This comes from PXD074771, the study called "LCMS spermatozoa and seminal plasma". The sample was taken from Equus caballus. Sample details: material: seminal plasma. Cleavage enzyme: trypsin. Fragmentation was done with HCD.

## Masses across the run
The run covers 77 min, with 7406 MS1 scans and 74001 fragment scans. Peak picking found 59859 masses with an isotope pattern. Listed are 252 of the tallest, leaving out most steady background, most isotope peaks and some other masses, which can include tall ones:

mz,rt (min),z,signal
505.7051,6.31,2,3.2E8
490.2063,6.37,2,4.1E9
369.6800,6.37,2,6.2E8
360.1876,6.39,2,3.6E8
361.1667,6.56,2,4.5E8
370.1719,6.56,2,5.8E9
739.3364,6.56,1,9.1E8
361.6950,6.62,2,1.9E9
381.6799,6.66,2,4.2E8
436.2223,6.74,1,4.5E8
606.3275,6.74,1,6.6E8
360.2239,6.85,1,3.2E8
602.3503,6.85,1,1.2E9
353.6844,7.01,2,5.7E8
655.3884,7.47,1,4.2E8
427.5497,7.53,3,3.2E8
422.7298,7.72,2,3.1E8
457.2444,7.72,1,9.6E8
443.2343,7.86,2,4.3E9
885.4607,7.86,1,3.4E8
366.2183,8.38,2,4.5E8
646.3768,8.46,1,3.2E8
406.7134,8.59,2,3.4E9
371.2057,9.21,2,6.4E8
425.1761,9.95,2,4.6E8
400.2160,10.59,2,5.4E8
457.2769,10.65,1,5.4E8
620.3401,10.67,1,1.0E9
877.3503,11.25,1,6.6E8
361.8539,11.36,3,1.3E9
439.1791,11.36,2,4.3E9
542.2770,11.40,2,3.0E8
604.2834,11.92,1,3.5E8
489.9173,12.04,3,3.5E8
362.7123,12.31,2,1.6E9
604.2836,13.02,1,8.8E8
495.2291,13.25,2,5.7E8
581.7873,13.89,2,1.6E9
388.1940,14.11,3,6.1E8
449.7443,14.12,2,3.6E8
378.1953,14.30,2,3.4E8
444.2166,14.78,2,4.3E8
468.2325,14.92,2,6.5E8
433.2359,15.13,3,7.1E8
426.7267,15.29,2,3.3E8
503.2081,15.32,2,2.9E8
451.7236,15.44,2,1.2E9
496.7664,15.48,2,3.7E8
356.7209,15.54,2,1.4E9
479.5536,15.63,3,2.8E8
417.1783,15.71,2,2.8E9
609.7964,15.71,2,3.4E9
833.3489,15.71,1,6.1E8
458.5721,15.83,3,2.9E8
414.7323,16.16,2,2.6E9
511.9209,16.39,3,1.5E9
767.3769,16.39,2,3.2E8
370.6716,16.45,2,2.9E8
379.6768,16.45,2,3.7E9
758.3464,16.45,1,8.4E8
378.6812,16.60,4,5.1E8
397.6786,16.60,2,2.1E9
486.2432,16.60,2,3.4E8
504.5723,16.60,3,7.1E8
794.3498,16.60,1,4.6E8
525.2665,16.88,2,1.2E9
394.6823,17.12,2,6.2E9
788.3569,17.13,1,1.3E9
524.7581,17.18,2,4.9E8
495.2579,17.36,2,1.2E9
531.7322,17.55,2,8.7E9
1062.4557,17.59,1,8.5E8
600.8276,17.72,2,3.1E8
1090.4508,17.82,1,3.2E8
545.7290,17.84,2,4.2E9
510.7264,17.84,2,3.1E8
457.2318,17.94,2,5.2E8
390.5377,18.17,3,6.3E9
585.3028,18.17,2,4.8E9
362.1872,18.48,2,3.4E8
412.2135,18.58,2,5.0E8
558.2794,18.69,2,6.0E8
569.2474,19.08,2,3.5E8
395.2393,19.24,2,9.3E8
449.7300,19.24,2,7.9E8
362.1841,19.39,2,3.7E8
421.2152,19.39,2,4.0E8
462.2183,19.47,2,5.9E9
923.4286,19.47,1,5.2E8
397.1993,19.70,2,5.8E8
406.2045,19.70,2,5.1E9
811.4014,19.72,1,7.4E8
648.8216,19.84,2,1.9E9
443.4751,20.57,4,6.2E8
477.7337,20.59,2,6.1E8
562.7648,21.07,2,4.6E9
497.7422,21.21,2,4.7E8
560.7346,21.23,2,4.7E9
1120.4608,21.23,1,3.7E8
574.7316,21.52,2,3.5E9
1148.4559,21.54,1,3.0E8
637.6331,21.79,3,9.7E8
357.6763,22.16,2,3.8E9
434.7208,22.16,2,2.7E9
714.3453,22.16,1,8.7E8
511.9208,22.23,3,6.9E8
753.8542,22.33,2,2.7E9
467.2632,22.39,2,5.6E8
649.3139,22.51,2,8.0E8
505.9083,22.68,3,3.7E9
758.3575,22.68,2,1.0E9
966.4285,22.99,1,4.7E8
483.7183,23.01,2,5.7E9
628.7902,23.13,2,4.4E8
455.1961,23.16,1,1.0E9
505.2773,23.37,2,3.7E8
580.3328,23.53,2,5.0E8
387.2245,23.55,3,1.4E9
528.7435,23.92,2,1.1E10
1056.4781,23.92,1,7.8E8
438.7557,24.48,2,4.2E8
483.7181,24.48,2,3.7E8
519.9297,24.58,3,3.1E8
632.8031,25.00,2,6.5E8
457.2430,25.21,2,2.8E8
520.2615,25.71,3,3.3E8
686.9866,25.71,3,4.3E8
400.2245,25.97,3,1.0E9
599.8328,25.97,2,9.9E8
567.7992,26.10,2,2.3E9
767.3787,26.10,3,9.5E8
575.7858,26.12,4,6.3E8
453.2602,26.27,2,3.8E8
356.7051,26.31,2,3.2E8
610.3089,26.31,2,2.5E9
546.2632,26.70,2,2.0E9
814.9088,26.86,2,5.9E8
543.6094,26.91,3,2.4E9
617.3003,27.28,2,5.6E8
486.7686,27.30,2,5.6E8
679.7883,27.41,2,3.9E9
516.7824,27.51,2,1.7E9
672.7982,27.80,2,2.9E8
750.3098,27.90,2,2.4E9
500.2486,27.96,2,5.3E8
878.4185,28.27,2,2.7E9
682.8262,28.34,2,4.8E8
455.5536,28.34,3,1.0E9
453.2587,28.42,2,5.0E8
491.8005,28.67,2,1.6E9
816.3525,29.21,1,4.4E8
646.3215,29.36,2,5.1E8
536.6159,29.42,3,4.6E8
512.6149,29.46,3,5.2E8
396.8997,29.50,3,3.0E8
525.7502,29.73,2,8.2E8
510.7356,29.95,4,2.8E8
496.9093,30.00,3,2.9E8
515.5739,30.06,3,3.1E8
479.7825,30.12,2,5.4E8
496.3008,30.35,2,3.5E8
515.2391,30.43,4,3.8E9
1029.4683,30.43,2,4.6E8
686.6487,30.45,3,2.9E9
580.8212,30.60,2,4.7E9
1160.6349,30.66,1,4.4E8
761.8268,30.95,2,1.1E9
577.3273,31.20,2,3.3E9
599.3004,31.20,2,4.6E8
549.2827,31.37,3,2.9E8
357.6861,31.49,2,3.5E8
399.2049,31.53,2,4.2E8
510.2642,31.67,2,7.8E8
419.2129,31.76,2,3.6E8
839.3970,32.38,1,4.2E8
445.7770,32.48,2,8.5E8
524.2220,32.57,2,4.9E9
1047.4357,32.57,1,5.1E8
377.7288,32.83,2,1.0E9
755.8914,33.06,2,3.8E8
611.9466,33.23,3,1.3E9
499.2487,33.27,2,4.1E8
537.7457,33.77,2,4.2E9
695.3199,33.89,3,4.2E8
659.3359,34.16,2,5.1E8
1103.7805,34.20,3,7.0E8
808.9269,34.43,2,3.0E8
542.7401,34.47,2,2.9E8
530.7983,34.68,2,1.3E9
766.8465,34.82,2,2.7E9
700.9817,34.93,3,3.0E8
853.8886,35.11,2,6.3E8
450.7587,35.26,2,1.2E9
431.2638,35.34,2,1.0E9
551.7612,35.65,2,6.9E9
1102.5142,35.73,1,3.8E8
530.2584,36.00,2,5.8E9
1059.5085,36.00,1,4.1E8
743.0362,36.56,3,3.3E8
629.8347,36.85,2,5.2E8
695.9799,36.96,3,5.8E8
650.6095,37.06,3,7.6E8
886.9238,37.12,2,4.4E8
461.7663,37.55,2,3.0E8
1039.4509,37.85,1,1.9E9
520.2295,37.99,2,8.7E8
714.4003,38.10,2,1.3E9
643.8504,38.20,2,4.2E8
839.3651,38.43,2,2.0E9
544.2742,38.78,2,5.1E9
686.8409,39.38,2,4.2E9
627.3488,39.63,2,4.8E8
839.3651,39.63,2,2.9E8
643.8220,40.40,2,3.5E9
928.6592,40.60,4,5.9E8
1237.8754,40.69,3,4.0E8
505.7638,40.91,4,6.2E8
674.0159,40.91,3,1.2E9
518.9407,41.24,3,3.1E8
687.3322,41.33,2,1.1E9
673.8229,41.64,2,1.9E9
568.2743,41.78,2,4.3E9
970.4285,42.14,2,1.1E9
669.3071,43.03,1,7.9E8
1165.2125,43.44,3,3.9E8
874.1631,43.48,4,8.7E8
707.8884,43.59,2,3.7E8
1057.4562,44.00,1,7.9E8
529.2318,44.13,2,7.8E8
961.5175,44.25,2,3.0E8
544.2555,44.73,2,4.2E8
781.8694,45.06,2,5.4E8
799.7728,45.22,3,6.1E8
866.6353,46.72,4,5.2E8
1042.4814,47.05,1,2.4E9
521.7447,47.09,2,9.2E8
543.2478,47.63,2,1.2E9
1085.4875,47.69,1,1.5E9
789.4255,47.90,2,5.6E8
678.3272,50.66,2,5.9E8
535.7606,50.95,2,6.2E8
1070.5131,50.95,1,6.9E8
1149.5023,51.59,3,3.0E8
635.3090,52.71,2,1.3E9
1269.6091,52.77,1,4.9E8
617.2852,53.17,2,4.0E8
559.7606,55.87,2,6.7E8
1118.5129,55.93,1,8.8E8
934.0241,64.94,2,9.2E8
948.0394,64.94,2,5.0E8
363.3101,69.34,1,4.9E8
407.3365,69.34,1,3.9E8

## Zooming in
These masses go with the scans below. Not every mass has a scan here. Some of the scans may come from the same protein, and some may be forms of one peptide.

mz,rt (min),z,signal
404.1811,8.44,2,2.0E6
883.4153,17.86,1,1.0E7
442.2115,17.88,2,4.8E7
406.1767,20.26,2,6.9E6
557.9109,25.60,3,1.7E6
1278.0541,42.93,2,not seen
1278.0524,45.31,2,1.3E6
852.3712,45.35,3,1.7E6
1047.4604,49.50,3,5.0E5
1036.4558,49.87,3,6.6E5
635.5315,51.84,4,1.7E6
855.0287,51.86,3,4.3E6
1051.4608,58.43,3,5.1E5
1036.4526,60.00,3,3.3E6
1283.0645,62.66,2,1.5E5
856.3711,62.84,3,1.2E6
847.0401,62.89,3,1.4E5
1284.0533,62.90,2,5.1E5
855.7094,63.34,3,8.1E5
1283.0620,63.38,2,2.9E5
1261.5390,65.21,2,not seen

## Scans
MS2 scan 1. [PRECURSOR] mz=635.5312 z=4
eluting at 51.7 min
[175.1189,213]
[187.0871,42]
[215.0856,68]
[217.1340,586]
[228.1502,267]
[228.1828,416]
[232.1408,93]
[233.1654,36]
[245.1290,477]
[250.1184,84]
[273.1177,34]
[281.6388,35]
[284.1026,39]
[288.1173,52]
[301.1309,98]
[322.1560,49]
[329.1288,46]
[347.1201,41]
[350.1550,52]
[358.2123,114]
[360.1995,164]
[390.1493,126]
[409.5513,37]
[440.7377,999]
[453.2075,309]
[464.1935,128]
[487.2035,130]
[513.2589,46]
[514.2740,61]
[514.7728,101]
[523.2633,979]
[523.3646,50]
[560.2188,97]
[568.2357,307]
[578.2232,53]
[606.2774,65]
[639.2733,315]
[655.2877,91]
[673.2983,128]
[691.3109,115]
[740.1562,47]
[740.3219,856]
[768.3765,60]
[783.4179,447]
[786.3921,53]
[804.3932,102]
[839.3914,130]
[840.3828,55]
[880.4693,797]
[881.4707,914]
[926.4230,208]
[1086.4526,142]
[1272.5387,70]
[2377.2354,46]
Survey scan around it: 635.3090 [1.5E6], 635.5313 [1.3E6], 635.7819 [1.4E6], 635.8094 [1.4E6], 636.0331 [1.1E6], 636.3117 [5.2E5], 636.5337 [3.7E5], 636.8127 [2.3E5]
Sequence: C(+57.02)TTAGSLLWNYWC(+57.02)SVTADYDR, probability 99%
Fragment matches:
175.1189: y1
273.1177: y2-NH3
288.1173: int TAD
453.2075: y3
464.1935: int WNY
560.2188: b6-H2O
568.2357: y4
578.2232: b6
639.2733: y5
673.2983: b7-H2O
691.3109: b7
740.3219: y6
804.3932: b8
839.3914: y7
926.4230: y8
1086.4526: y9
1272.5387: y10

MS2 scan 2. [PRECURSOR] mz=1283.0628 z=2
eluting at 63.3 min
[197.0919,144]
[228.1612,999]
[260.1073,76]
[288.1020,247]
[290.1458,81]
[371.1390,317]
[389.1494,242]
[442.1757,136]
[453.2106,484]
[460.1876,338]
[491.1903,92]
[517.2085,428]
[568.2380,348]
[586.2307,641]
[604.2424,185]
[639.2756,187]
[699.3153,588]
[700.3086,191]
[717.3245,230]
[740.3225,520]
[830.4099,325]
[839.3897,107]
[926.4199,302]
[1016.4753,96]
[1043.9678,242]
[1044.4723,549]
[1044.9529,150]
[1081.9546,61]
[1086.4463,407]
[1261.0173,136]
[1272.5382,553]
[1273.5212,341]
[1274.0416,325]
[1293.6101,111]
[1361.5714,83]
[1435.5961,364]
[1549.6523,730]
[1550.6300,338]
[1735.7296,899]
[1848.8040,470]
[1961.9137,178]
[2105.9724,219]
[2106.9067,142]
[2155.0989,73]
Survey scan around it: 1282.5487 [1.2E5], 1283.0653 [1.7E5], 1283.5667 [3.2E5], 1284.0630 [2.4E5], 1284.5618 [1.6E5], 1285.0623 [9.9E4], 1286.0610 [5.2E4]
Against scan 1, this peptide measures about 26.02 Da heavier. Shared peaks include that scan's y3, y4, y5, y6, y7, y8, y9 and y10. Shifted by that mass: that scan's b6 to 604.2424, b7 to 717.3245, b8 to 830.4099.
Sequence: (+26.02)-C(+57.02)TTAGSLLWNYWC(+57.02)SVTADYDR, probability 85%
Fragment matches:
260.1073: a2
288.1020: b2
290.1458: y2
371.1390: b3-H2O
389.1494: b3
442.1757: b4-H2O
453.2106: y3
460.1876: b4
517.2085: b5
568.2380: y4
586.2307: b6-H2O
604.2424: b6
639.2756: y5
699.3153: b7-H2O
717.3245: b7
740.3225: y6
830.4099: b8
839.3897: y7
926.4199: y8
1044.4723: y17-H2O++
1044.9529: y17-NH3++
1086.4463: y9
1272.5382: y10
1293.6101: b11
1435.5961: y11
1549.6523: y12
1735.7296: y13
1848.8040: y14
1961.9137: y15

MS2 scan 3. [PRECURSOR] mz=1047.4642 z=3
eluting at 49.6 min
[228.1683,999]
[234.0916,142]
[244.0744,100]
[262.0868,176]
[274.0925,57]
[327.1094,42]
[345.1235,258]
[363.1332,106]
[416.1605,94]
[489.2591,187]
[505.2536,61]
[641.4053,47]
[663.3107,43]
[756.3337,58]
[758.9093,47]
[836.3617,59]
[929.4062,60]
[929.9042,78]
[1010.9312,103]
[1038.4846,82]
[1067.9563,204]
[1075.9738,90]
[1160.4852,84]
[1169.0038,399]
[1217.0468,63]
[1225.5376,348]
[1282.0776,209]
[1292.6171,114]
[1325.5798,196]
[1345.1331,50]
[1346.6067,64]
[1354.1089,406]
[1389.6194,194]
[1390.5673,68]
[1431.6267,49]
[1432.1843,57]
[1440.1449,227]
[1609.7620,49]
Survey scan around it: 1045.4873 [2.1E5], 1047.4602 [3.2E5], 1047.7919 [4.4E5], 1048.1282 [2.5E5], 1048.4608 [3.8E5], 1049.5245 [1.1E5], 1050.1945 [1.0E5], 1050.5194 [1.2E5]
Sequence: C(+57.02)TTAGSLLW(+15.99)NYWC(+57.02)SVTADYDRDGAWR, probability 75%
Fragment matches:
234.0916: a2
244.0744: b2-H2O
262.0868: b2
345.1235: b3-H2O
363.1332: b3
416.1605: b4-H2O
489.2591: y4
756.3337: y13++
836.3617: y14++
929.4062: y15++
929.9042: y15++ 13C
1010.9312: y16++
1038.4846: y8
1067.9563: y17++
1160.4852: y18-NH3++
1169.0038: y18++
1225.5376: y19++
1282.0776: y20++
1325.5798: y11
1354.1089: y22++
1389.6194: y23++
1390.5673: b24++
1431.6267: y24-NH3++
1440.1449: y24++

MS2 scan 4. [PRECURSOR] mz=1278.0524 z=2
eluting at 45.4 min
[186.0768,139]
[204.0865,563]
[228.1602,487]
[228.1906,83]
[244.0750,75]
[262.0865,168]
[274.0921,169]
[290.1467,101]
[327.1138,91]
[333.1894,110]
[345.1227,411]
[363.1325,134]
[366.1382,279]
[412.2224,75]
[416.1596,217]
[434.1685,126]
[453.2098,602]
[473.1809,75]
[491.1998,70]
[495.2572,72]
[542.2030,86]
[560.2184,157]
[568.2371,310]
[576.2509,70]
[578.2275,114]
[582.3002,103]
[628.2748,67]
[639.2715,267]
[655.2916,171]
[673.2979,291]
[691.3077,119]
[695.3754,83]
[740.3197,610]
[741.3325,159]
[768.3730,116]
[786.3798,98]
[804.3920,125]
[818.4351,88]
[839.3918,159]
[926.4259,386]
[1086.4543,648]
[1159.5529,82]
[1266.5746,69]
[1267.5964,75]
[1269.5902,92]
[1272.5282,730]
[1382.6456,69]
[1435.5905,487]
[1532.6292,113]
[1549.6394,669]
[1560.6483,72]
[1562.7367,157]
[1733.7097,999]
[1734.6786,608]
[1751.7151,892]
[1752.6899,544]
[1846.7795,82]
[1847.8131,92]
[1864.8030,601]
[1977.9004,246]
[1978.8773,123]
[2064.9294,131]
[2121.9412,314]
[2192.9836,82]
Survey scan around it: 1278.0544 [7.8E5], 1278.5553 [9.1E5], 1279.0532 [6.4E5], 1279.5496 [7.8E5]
Compared with scan 1, the neutral mass is about 15.99 Da heavier. Shared peaks include scan 1's y3, y4, y5, y6, y7, y8, y9 and y10.
Sequence: C(+57.02)TTAGSLLW(+15.99)NYWC(+57.02)SVTADYDR, probability 90%
Fragment matches:
244.0750: b2-H2O
262.0865: b2
290.1467: y2
345.1227: b3-H2O
363.1325: b3
416.1596: b4-H2O
434.1685: b4
453.2098: y3
473.1809: b5-H2O
491.1998: b5
560.2184: b6-H2O
568.2371: y4
578.2275: b6
639.2715: y5
673.2979: b7-H2O
691.3077: b7
740.3197: y6
786.3798: b8-H2O
804.3920: b8
839.3918: y7
926.4259: y8
1086.4543: y9
1272.5282: y10
1435.5905: y11
1532.6292: y12-NH3
1549.6394: y12
1733.7097: y13-H2O
1734.6786: y13-NH3
1751.7151: y13
1846.7795: y14-H2O
1864.8030: y14
1977.9004: y15
2064.9294: y16
2121.9412: y17
2192.9836: y18

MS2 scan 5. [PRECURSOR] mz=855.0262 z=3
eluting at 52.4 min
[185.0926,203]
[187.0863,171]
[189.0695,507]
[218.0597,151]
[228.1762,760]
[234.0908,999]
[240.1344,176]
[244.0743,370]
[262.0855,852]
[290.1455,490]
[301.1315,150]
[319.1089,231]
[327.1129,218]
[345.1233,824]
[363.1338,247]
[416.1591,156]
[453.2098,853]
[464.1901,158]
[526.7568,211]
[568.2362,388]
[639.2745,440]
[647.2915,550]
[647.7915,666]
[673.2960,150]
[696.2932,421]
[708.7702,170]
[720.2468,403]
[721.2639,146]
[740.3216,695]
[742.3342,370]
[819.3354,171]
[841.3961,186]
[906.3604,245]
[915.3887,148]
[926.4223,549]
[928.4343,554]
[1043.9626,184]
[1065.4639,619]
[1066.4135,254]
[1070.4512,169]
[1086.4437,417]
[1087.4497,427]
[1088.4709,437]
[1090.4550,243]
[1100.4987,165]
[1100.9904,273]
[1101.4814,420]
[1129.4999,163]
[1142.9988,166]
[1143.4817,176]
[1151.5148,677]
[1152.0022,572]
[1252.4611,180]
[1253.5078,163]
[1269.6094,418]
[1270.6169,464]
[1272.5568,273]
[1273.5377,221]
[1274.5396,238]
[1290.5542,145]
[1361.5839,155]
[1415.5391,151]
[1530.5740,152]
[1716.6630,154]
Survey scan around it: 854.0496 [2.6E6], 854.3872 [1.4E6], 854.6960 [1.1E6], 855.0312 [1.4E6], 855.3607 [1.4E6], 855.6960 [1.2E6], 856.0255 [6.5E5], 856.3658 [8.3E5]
Sequence: unassigned

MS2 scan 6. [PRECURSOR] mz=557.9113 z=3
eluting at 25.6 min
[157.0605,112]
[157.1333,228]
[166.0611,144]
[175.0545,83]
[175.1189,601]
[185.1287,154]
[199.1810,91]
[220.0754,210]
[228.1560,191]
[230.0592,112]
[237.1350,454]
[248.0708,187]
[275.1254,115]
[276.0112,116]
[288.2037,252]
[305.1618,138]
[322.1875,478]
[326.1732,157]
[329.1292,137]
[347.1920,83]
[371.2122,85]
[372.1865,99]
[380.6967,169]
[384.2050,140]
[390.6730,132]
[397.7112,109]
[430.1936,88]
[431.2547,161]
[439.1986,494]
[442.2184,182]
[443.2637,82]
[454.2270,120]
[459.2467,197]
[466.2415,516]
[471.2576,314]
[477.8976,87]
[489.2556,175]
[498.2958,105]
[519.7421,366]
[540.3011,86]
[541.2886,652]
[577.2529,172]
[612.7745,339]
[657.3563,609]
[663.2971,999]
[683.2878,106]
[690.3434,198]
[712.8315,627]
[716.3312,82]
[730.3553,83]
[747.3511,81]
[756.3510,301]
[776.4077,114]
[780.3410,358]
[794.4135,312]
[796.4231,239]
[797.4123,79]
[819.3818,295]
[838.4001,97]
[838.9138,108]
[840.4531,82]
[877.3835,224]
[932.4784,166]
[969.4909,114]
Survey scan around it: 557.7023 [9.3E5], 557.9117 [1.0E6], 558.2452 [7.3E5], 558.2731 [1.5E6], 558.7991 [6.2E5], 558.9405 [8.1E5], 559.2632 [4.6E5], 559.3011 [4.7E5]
Sequence: C(+57.02)SVTADYDRDGAWR, probability 99%
Fragment matches:
175.1189: y1
220.0754: a2
230.0592: b2-H2O
248.0708: b2
329.1292: b3-H2O
372.1865: y6-NH3++
380.6967: y6++
489.2556: y4
519.7421: y8++
577.2529: y9++
612.7745: y10++
663.2971: y11++
712.8315: y12++
756.3510: y13++

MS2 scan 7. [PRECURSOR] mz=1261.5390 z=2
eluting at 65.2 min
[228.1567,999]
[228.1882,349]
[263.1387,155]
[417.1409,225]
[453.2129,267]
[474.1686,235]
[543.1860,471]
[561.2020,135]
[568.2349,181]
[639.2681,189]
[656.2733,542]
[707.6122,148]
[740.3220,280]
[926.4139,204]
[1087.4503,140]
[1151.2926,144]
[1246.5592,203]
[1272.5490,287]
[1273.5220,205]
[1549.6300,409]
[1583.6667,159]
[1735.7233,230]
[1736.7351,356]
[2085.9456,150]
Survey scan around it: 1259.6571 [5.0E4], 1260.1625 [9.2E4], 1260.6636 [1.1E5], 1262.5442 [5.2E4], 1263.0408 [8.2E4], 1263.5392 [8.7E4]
Relative to scan 1, the neutral mass is about 17.03 Da lighter. Recurring here: that scan's y3, y4, y5, y6, y8 and y10. Moved by the same mass: scan 1's b6 to 561.2020.
Sequence: C(+39.99)TTAGSLLWNYWC(+57.02)SVTADYDR, probability 70%
Fragment matches:
417.1409: b4
453.2129: y3
474.1686: b5
543.1860: b6-H2O
561.2020: b6
568.2349: y4
639.2681: y5
656.2733: b7-H2O
740.3220: y6
926.4139: y8
1272.5490: y10
1549.6300: y12
1735.7233: y13
1736.7351: y13 13C

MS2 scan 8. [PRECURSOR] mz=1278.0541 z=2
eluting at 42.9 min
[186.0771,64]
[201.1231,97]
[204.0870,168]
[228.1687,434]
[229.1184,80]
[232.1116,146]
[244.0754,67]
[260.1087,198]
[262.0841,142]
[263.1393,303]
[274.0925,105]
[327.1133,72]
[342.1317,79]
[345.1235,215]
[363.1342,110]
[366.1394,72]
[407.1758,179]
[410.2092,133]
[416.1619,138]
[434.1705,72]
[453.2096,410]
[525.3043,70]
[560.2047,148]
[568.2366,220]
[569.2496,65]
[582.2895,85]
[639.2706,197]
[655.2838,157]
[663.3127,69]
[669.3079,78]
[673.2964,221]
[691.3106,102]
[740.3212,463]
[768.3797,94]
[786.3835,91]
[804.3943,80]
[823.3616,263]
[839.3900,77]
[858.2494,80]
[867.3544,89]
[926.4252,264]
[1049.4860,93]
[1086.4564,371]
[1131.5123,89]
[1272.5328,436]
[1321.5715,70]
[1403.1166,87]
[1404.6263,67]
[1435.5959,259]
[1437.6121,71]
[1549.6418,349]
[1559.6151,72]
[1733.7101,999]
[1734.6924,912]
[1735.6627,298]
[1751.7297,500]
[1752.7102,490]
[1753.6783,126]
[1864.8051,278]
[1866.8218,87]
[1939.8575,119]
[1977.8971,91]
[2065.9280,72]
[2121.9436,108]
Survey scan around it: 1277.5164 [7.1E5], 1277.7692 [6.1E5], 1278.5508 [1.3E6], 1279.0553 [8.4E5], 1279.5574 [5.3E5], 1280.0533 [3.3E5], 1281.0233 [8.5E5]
Same precursor as scan 4, but 2 min earlier. Recurring here: that scan's y9, y10, y11, y12, y13, y14, y15 and y17.
Sequence: C(+57.02)TTAGSLLW(+15.99)NYWC(+57.02)SVTADYDR, probability 90%
Fragment matches:
201.1231: int SL
244.0754: b2-H2O
262.0841: b2
345.1235: b3-H2O
363.1342: b3
416.1619: b4-H2O
434.1705: b4
453.2096: y3
568.2366: y4
639.2706: y5
663.3127: a7
673.2964: b7-H2O
691.3106: b7
740.3212: y6
786.3835: b8-H2O
804.3943: b8
839.3900: y7
867.3544: y13-H2O++
926.4252: y8
1086.4564: y9
1272.5328: y10
1435.5959: y11
1549.6418: y12
1733.7101: y13-H2O
1734.6924: y13-NH3
1751.7297: y13
1864.8051: y14
1977.8971: y15
2121.9436: y17

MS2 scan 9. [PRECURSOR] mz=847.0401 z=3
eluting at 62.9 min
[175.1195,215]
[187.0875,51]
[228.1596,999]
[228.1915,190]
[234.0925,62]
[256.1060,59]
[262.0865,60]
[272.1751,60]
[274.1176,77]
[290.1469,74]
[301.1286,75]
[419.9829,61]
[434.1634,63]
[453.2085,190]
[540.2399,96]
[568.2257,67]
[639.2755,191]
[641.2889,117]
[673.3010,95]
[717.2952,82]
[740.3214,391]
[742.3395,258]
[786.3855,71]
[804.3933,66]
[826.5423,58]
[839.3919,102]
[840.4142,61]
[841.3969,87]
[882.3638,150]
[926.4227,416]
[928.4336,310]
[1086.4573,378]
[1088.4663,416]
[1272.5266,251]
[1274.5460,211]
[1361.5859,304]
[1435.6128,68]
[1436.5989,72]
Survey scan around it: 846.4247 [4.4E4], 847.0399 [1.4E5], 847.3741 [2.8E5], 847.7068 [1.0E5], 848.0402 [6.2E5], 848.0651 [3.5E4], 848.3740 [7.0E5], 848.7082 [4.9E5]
Same neutral mass as scan 1, in a different charge state, but 11 min later. Shared peaks include that scan's y1, y3, y5, y6, y7, y8, y9 and y10.
Sequence: C(+57.02)TTAGSLLWNYWC(+57.02)SVTADYDR, probability 99%
Fragment matches:
175.1195: y1
234.0925: a2
262.0865: b2
290.1469: y2
301.1286: int WN
453.2085: y3
639.2755: y5
673.3010: b7-H2O
740.3214: y6
786.3855: b8-H2O
804.3933: b8
839.3919: y7
926.4227: y8
1086.4573: y9
1272.5266: y10

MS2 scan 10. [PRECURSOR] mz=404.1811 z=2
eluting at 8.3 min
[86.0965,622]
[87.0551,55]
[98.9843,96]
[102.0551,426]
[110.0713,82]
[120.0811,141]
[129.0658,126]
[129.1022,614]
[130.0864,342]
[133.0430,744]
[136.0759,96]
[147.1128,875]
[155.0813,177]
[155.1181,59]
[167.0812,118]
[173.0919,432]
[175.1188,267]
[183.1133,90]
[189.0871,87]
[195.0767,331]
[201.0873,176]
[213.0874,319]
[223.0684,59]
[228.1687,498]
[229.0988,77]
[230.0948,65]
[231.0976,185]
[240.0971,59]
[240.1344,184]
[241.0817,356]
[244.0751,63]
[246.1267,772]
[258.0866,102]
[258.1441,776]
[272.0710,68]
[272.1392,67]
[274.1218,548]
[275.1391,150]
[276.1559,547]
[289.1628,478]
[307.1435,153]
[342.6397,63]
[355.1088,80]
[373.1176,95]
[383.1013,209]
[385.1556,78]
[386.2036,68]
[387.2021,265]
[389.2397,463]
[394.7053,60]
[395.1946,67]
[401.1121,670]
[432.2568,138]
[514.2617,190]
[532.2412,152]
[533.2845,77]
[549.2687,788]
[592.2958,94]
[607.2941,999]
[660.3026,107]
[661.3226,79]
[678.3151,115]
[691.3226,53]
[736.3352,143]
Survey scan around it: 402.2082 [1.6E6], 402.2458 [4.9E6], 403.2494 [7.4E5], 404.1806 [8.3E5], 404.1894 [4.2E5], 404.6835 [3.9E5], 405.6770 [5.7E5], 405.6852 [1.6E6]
Sequence: no peptide assigned

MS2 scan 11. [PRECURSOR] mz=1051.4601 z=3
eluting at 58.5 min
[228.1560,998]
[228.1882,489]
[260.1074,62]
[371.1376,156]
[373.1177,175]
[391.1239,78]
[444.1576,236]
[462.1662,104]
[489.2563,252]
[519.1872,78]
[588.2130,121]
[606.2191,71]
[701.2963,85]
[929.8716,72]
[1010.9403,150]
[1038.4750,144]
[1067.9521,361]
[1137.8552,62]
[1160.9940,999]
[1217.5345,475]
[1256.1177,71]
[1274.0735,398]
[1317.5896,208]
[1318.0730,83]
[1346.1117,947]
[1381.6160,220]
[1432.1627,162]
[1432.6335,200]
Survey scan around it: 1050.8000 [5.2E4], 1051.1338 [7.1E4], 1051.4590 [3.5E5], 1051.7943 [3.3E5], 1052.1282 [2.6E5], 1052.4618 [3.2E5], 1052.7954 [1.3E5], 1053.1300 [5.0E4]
Sequence: (+27.99)-C(+57.02)TTAGSLLWNYWC(+57.02)SVTADYDRDGAWR, probability 40%
Fragment matches:
373.1177: b3-H2O
391.1239: b3
444.1576: b4-H2O
462.1662: b4
489.2563: y4
519.1872: b5
588.2130: b6-H2O
606.2191: b6
701.2963: b7-H2O
1010.9403: y16++
1038.4750: y8
1067.9521: y17++
1160.9940: y18++
1217.5345: y19++
1274.0735: y20++
1317.5896: y21++
1346.1117: y22++
1381.6160: y23++
1432.1627: y24++

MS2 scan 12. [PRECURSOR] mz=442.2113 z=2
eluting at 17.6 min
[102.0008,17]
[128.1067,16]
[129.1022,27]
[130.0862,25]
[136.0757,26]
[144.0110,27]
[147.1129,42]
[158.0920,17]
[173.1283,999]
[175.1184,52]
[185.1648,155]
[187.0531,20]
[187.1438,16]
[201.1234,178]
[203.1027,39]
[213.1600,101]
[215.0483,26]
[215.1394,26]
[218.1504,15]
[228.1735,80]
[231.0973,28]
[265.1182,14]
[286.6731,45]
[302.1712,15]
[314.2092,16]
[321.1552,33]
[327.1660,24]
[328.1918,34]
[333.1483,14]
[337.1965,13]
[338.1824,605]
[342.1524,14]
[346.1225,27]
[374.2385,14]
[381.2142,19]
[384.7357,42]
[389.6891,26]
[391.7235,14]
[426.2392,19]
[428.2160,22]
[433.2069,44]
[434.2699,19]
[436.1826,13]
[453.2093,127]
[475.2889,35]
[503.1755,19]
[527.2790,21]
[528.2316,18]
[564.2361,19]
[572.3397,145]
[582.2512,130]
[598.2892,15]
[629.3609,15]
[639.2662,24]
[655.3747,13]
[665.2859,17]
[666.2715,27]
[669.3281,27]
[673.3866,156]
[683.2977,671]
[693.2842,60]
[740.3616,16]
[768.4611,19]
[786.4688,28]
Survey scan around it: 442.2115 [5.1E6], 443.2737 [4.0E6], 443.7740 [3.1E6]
Sequence: SLTEDYR, probability 99%
Fragment matches:
136.0757: Imm-Y
158.0920: y1-NH3
173.1283: a2
175.1184: y1
187.1438: int LT-CO
201.1234: b2
203.1027: int TE-CO
215.1394: int LT
231.0973: int TE
302.1712: b3
321.1552: y2-NH3
333.1483: y5-H2O++
338.1824: y2
342.1524: y5++
346.1225: int TED
389.6891: y6-H2O++
433.2069: parent-H2O++
436.1826: y3-NH3
453.2093: y3
528.2316: b5-H2O
564.2361: y4-H2O
582.2512: y4
665.2859: y5-H2O
666.2715: y5-NH3
683.2977: y5

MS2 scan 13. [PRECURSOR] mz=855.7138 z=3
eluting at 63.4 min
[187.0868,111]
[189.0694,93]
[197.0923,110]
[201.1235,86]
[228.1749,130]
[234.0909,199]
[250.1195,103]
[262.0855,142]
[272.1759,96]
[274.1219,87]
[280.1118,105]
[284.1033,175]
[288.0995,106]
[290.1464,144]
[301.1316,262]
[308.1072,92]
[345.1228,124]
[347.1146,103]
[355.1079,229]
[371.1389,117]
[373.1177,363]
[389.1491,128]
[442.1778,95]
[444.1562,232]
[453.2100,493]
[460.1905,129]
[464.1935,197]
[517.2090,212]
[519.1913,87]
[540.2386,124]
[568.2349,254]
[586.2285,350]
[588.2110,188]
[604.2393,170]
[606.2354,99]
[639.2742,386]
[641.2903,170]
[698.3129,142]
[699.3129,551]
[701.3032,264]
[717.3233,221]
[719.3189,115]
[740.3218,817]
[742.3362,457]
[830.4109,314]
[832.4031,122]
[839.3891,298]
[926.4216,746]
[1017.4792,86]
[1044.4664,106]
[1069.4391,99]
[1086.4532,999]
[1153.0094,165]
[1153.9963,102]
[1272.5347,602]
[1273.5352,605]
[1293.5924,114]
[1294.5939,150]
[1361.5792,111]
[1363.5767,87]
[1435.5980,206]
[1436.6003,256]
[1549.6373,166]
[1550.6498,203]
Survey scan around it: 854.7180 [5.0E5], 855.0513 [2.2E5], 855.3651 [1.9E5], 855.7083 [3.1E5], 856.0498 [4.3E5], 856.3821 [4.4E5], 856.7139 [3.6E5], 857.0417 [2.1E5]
The same neutral mass as scan 2, in a different charge state and at about the same time. The peaks in common include scan 2's y5, y6, y7, y8, y9, y10, y11 and y12.
Sequence: (+26.02)-C(+57.02)TTAGSLLWNYWC(+57.02)SVTADYDR, probability 85%
Fragment matches:
201.1235: int SL
288.0995: b2
290.1464: y2
301.1316: int WN
347.1146: int WC(+57.02)
371.1389: b3-H2O
389.1491: b3
442.1778: b4-H2O
453.2100: y3
460.1905: b4
464.1935: int WNY
517.2090: b5
568.2349: y4
586.2285: b6-H2O
604.2393: b6
639.2742: y5
699.3129: b7-H2O
717.3233: b7
740.3218: y6
830.4109: b8
839.3891: y7
926.4216: y8
1044.4664: y17-H2O++
1086.4532: y9
1272.5347: y10
1273.5352: y10 13C
1293.5924: b11
1294.5939: b11 13C
1435.5980: y11
1436.6003: y11 13C
1549.6373: y12
1550.6498: y12 13C

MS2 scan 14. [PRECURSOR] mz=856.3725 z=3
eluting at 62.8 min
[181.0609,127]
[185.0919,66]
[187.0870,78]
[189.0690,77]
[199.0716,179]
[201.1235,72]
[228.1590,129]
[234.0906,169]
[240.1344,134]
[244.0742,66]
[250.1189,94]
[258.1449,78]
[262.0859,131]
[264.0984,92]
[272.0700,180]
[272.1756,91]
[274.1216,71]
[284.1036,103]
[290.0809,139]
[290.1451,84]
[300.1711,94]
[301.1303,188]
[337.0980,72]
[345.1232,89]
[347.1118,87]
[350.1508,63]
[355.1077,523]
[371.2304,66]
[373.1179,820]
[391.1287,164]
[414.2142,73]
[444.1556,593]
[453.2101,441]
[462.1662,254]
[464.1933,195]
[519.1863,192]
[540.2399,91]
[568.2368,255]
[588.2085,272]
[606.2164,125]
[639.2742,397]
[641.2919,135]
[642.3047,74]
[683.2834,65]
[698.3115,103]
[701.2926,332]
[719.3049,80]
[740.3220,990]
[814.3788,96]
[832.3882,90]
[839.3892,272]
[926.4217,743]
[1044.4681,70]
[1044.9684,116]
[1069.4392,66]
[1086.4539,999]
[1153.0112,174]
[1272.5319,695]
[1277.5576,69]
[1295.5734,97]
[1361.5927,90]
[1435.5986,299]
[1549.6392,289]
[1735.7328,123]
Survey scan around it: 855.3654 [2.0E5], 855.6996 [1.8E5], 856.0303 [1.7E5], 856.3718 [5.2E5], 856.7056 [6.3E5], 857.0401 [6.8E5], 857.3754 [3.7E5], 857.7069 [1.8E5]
Compared with scan 9, the neutral mass is about 28.00 Da heavier. Recurring here: that scan's y2, y3, y5, y6, y7, y8, y9 and y10. Shifted by that mass: scan 9's b2 to 290.0809, b8 to 832.3882.
Sequence: (+27.99)-C(+57.02)TTAGSLLWNYWC(+57.02)SVTADYDR, probability 90%
Fragment matches:
201.1235: int SL
240.1344: int GSL-H2O
258.1449: int GSL
262.0859: a2
272.0700: b2-H2O
272.1756: int LW-CO
290.0809: b2
290.1451: y2
300.1711: int LW
301.1303: int WN
350.1508: int YW
371.2304: int GSLL
373.1179: b3-H2O
391.1287: b3
414.2142: int LWN
444.1556: b4-H2O
453.2101: y3
462.1662: b4
464.1933: int WNY
519.1863: b5
568.2368: y4
588.2085: b6-H2O
606.2164: b6
639.2742: y5
701.2926: b7-H2O
719.3049: b7
740.3220: y6
814.3788: b8-H2O
832.3882: b8
839.3892: y7
926.4217: y8
1044.4681: y17-H2O++
1044.9684: y17-NH3++
1086.4539: y9
1272.5319: y10
1277.5576: b11-H2O
1295.5734: b11
1435.5986: y11
1549.6392: y12
1735.7328: y13

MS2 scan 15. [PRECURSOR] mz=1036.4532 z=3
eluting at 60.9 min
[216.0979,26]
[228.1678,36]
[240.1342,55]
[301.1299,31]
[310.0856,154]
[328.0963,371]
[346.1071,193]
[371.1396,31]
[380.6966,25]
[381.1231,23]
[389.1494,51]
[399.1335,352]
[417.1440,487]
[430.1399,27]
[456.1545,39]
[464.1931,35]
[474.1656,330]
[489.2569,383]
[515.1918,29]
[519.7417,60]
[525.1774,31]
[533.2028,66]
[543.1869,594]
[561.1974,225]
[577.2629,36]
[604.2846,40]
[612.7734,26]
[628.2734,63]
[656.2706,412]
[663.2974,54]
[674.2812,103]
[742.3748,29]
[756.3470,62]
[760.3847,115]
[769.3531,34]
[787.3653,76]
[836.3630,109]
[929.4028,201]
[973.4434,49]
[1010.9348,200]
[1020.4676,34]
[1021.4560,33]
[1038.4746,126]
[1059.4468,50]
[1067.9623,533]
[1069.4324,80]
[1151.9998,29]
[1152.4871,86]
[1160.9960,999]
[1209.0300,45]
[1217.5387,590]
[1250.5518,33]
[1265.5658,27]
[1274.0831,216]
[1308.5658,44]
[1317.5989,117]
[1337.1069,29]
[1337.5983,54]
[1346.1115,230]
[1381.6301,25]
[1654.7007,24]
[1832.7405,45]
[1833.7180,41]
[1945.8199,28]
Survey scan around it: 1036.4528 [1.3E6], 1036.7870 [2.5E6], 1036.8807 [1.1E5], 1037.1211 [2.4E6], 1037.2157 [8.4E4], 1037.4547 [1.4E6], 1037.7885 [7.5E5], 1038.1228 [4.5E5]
Compared with scan 6, the neutral mass is about 1435.63 Da heavier. Shared peaks include that scan's y4, y6++, y8++, y10++, y11++ and y13++.
Sequence: C(+39.99)TTAGSLLWNYWC(+57.02)SVTADYDRDGAWR, probability 70%
Fragment matches:
216.0979: int AGS
301.1299: int WN
328.0963: b3-H2O
346.1071: b3
380.6966: y6++
389.1494: a4
399.1335: b4-H2O
417.1440: b4
456.1545: b5-H2O
464.1931: int WNY
474.1656: b5
489.2569: y4
519.7417: y8++
533.2028: a6
543.1869: b6-H2O
561.1974: b6
604.2846: y5
612.7734: y10++
656.2706: b7-H2O
663.2974: y11++
674.2812: b7
742.3748: y6-H2O
756.3470: y13++
760.3847: y6
769.3531: b8-H2O
787.3653: b8
836.3630: y14++
929.4028: y15++
973.4434: b9
1010.9348: y16++
1020.4676: y8-H2O
1021.4560: y8-NH3
1038.4746: y8
1059.4468: y17-NH3++
1067.9623: y17++
1151.9998: y18-H2O++
1152.4871: y18-NH3++
1160.9960: y18++
1209.0300: y19-NH3++
1217.5387: y19++
1250.5518: b11
1265.5658: y20-NH3++
1274.0831: y20++
1308.5658: y11-NH3
1317.5989: y21++
1337.1069: y22-H2O++
1337.5983: y22-NH3++
1346.1115: y22++
1381.6301: y23++
1654.7007: y14-NH3

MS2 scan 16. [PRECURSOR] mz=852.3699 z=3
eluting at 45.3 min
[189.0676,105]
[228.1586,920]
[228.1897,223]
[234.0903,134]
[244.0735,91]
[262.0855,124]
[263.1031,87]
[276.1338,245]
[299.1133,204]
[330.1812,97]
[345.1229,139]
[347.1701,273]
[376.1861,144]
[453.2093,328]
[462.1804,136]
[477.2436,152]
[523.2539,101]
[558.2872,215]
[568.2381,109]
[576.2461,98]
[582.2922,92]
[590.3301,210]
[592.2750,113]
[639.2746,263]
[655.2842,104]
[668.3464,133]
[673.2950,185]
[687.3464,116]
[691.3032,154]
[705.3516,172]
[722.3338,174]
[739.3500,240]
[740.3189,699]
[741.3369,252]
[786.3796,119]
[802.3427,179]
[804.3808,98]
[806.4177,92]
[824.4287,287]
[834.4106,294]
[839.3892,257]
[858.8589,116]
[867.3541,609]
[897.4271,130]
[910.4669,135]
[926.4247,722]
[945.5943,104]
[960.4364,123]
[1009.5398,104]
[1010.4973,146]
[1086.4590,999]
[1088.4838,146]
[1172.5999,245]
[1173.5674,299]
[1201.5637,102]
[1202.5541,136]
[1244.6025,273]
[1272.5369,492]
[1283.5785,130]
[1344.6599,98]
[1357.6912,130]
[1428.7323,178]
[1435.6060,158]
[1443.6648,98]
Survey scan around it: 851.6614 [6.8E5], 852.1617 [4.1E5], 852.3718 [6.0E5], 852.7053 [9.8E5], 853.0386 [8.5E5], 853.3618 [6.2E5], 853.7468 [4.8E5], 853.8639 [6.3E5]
Same neutral mass as scan 4, at another charge and at about the same time. Recurring here: that scan's y4, y5, y6, y7, y8, y9, y10 and y11.
Sequence: C(+57.02)TTAGSLLW(+15.99)NYWC(+57.02)SVTADYDR, probability 75%
Fragment matches:
234.0903: a2
244.0735: b2-H2O
262.0855: b2
345.1229: b3-H2O
453.2093: y3
568.2381: y4
639.2746: y5
673.2950: b7-H2O
691.3032: b7
740.3189: y6
786.3796: b8-H2O
804.3808: b8
839.3892: y7
867.3541: y13-H2O++
926.4247: y8
1086.4590: y9
1088.4838: y18-NH3++
1272.5369: y10
1283.5785: b11
1435.6060: y11

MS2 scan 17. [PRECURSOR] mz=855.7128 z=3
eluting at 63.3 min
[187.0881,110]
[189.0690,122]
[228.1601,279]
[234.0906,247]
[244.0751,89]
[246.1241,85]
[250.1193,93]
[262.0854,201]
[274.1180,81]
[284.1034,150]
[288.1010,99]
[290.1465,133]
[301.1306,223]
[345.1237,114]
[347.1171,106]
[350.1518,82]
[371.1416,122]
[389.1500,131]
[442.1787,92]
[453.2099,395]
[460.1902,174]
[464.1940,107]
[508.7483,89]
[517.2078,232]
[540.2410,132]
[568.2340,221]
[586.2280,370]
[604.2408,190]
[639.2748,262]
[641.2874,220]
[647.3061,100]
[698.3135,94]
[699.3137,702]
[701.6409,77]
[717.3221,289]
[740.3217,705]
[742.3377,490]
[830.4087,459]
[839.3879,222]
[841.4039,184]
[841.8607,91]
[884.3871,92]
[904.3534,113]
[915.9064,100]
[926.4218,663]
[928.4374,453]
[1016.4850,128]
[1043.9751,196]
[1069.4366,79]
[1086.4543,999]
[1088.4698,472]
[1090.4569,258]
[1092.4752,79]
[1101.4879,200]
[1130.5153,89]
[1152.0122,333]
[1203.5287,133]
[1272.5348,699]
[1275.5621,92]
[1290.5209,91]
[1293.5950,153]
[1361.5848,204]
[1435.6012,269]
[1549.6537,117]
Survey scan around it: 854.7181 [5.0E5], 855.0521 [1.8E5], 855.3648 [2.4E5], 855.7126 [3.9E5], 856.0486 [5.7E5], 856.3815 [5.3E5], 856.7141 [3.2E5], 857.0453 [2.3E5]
Same precursor as scan 13 and at about the same time. Recurring here: scan 13's y5, y6, y7, y8, y9, y10, y11 and y12.
Sequence: (+26.02)-C(+57.02)TTAGSLLWNYWC(+57.02)SVTADYDR, probability 60%
Fragment matches:
288.1010: b2
290.1465: y2
301.1306: int WN
347.1171: int WC(+57.02)
350.1518: int YW
371.1416: b3-H2O
389.1500: b3
442.1787: b4-H2O
453.2099: y3
460.1902: b4
464.1940: int WNY
517.2078: b5
568.2340: y4
586.2280: b6-H2O
604.2408: b6
639.2748: y5
699.3137: b7-H2O
717.3221: b7
740.3217: y6
830.4087: b8
839.3879: y7
915.9064: y14-H2O++
926.4218: y8
1016.4850: b9
1069.4366: y9-NH3
1086.4543: y9
1272.5348: y10
1293.5950: b11
1435.6012: y11
1549.6537: y12

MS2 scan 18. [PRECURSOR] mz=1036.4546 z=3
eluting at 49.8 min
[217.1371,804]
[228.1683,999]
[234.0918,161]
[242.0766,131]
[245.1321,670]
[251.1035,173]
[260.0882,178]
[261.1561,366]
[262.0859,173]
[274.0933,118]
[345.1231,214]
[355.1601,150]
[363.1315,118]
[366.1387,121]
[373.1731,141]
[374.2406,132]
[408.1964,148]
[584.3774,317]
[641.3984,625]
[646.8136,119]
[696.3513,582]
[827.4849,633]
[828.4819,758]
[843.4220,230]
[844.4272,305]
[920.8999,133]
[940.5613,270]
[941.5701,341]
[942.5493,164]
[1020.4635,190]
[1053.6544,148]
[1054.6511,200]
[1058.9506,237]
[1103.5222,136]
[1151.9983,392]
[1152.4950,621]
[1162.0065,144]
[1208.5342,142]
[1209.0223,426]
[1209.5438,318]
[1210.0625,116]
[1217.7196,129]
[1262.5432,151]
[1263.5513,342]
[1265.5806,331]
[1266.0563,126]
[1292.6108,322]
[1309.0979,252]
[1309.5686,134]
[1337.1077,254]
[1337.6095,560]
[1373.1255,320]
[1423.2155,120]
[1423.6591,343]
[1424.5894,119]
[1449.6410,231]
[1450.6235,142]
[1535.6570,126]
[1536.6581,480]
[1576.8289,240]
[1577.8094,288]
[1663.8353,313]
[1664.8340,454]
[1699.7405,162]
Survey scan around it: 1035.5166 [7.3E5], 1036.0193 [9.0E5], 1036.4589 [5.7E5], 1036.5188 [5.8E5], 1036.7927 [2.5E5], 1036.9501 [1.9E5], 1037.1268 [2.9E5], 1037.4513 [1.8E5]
Sequence: unknown

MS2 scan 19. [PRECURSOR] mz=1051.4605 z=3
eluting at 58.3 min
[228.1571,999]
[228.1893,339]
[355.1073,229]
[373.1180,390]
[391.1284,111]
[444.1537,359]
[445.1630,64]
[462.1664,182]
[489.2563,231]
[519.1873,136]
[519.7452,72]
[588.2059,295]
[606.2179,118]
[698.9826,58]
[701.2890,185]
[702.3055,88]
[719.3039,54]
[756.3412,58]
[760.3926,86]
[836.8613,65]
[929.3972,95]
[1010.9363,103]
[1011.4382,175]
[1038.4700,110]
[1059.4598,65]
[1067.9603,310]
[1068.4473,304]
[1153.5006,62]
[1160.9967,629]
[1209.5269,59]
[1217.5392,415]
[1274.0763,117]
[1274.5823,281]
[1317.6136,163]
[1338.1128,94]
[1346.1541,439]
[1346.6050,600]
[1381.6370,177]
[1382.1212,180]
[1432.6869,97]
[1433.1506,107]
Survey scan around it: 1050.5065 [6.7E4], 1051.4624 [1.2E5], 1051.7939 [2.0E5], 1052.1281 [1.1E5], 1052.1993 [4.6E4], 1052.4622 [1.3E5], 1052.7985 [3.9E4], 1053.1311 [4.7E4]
Against scan 14, this peptide measures about 585.26 Da heavier. Shared peaks include scan 14's b3, b4, b5, b6 and b7. Shifted by that mass: that scan's y3 to 1038.4700 (y8 here), y4 to 1153.5006 (y9 here).
Sequence: (+27.99)-C(+57.02)TTAGSLLWNYWC(+57.02)SVTADYDRDGAWR, probability 90%
Fragment matches:
373.1180: b3-H2O
391.1284: b3
444.1537: b4-H2O
462.1664: b4
489.2563: y4
519.1873: b5
519.7452: y8++
588.2059: b6-H2O
606.2179: b6
701.2890: b7-H2O
719.3039: b7
756.3412: y13++
760.3926: y6
929.3972: y15++
1010.9363: y16++
1011.4382: y16++ 13C
1038.4700: y8
1059.4598: y17-NH3++
1067.9603: y17++
1153.5006: y9
1160.9967: y18++
1217.5392: y19++
1274.0763: y20++
1274.5823: y20++ 13C
1317.6136: y21++
1381.6370: y23++

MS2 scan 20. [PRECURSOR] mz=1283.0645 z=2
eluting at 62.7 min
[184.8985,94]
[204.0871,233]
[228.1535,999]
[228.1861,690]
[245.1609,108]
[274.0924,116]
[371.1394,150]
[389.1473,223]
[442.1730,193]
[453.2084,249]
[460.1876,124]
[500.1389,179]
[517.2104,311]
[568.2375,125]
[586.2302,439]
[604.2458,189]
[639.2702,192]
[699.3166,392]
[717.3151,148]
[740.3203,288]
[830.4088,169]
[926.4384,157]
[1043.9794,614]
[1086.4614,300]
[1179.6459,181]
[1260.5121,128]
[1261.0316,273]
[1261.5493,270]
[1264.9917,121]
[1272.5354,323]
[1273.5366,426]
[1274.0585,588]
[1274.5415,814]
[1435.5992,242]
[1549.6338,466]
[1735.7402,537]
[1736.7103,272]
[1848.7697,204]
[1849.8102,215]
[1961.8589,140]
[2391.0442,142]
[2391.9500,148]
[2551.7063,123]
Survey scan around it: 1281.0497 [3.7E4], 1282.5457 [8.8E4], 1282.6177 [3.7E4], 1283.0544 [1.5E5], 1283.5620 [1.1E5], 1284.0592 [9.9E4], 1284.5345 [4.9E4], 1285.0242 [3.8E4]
Same precursor as scan 2. The peaks in common include that scan's y6, y8, y9, y10, y11, y12, y13 and y14.
Sequence: (+26.02)-C(+57.02)TTAGSLLWNYWC(+57.02)SVTADYDR, probability 90%
Fragment matches:
371.1394: b3-H2O
389.1473: b3
442.1730: b4-H2O
453.2084: y3
460.1876: b4
517.2104: b5
568.2375: y4
586.2302: b6-H2O
604.2458: b6
639.2702: y5
699.3166: b7-H2O
717.3151: b7
740.3203: y6
830.4088: b8
926.4384: y8
1086.4614: y9
1272.5354: y10
1273.5366: y10 13C
1274.0585: parent-H2O++
1274.5415: parent-NH3++
1435.5992: y11
1549.6338: y12
1735.7402: y13
1848.7697: y14
1961.8589: y15
2391.0442: b20

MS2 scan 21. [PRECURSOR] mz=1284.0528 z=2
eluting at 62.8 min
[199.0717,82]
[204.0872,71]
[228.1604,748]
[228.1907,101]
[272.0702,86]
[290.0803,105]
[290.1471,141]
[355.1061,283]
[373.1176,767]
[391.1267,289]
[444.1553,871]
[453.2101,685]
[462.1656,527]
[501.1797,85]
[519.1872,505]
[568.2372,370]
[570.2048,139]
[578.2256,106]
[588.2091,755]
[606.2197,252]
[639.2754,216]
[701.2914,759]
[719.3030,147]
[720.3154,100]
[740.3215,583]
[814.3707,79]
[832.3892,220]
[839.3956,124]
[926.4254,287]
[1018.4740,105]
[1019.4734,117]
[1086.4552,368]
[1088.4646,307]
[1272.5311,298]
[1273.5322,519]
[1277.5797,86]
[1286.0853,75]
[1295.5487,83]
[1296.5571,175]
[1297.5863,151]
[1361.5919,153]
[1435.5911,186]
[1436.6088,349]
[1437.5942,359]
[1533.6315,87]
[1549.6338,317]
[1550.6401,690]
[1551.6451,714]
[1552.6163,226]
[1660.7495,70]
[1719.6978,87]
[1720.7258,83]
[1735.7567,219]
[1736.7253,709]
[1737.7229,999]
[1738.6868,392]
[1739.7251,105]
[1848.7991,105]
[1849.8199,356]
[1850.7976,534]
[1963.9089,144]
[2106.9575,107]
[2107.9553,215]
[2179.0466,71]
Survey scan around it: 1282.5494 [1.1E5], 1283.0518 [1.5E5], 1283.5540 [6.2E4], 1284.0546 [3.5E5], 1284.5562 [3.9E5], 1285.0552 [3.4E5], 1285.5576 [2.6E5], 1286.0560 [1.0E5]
The same neutral mass as scan 14, in a different charge state and at about the same time. Shared peaks include scan 14's y5, y6, y7, y8, y9, y10, y11 and y12.
Sequence: (+27.99)-C(+57.02)TTAGSLLWNYWC(+57.02)SVTADYDR, probability 90%
Fragment matches:
272.0702: b2-H2O
290.0803: b2
290.1471: y2
373.1176: b3-H2O
391.1267: b3
444.1553: b4-H2O
453.2101: y3
462.1656: b4
501.1797: b5-H2O
519.1872: b5
568.2372: y4
578.2256: a6
588.2091: b6-H2O
606.2197: b6
639.2754: y5
701.2914: b7-H2O
719.3030: b7
740.3215: y6
814.3707: b8-H2O
832.3892: b8
839.3956: y7
926.4254: y8
1018.4740: b9
1019.4734: b9 13C
1086.4552: y9
1272.5311: y10
1435.5911: y11
1549.6338: y12
1848.7991: y14

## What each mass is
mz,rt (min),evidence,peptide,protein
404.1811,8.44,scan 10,unknown,-
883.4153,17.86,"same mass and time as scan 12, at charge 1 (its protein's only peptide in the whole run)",SLTEDYR,Fibronectin type-II domain-containing protein (A0A3Q2HEG1) (rests on one peptide)
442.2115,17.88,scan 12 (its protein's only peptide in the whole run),SLTEDYR,Fibronectin type-II domain-containing protein (A0A3Q2HEG1) (rests on one peptide)
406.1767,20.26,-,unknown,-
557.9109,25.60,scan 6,C(+57.02)SVTADYDRDGAWR,Fibronectin type-II domain-containing protein (A0A3Q2I063)
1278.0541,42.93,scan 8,C(+57.02)TTAGSLLW(+15.99)NYWC(+57.02)SVTADYDR,Fibronectin type-II domain-containing protein (A0A3Q2I063)
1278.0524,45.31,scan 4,C(+57.02)TTAGSLLW(+15.99)NYWC(+57.02)SVTADYDR,Fibronectin type-II domain-containing protein (A0A3Q2I063)
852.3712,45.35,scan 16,C(+57.02)TTAGSLLW(+15.99)NYWC(+57.02)SVTADYDR (uncertain),"Fibronectin type-II domain-containing protein (A0A3Q2I063), if the peptide is right"
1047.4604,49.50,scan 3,C(+57.02)TTAGSLLW(+15.99)NYWC(+57.02)SVTADYDRDGAWR (uncertain),"Fibronectin type-II domain-containing protein (A0A3Q2I063), if the peptide is right"
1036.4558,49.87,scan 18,unknown,-
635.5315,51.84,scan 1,C(+57.02)TTAGSLLWNYWC(+57.02)SVTADYDR,Fibronectin type-II domain-containing protein (A0A3Q2I063)
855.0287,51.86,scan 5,unknown,-
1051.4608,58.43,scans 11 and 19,(+27.99)-C(+57.02)TTAGSLLWNYWC(+57.02)SVTADYDRDGAWR,Fibronectin type-II domain-containing protein (A0A3Q2I063)
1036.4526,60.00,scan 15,C(+39.99)TTAGSLLWNYWC(+57.02)SVTADYDRDGAWR (uncertain),"Fibronectin type-II domain-containing protein (A0A3Q2I063), if the peptide is right"
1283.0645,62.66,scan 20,(+26.02)-C(+57.02)TTAGSLLWNYWC(+57.02)SVTADYDR,Fibronectin type-II domain-containing protein (A0A3Q2I063)
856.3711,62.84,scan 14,(+27.99)-C(+57.02)TTAGSLLWNYWC(+57.02)SVTADYDR,Fibronectin type-II domain-containing protein (A0A3Q2I063)
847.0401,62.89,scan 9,C(+57.02)TTAGSLLWNYWC(+57.02)SVTADYDR,Fibronectin type-II domain-containing protein (A0A3Q2I063)
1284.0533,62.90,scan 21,(+27.99)-C(+57.02)TTAGSLLWNYWC(+57.02)SVTADYDR,Fibronectin type-II domain-containing protein (A0A3Q2I063)
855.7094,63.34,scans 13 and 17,(+26.02)-C(+57.02)TTAGSLLWNYWC(+57.02)SVTADYDR,Fibronectin type-II domain-containing protein (A0A3Q2I063)
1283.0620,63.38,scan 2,(+26.02)-C(+57.02)TTAGSLLWNYWC(+57.02)SVTADYDR,Fibronectin type-II domain-containing protein (A0A3Q2I063)
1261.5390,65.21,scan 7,C(+39.99)TTAGSLLWNYWC(+57.02)SVTADYDR (uncertain),"Fibronectin type-II domain-containing protein (A0A3Q2I063), if the peptide is right"

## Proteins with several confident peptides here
- Scans 1, 2, 4, 6, 8, 9, 13, 14, 19, 20 and 21: 3 peptides of Fibronectin type-II domain-containing protein (A0A3Q2I063). These scans cover residues 115-140 of its 142 residues. Scans 3, 7, 11, 15, 16 and 17 may belong here too.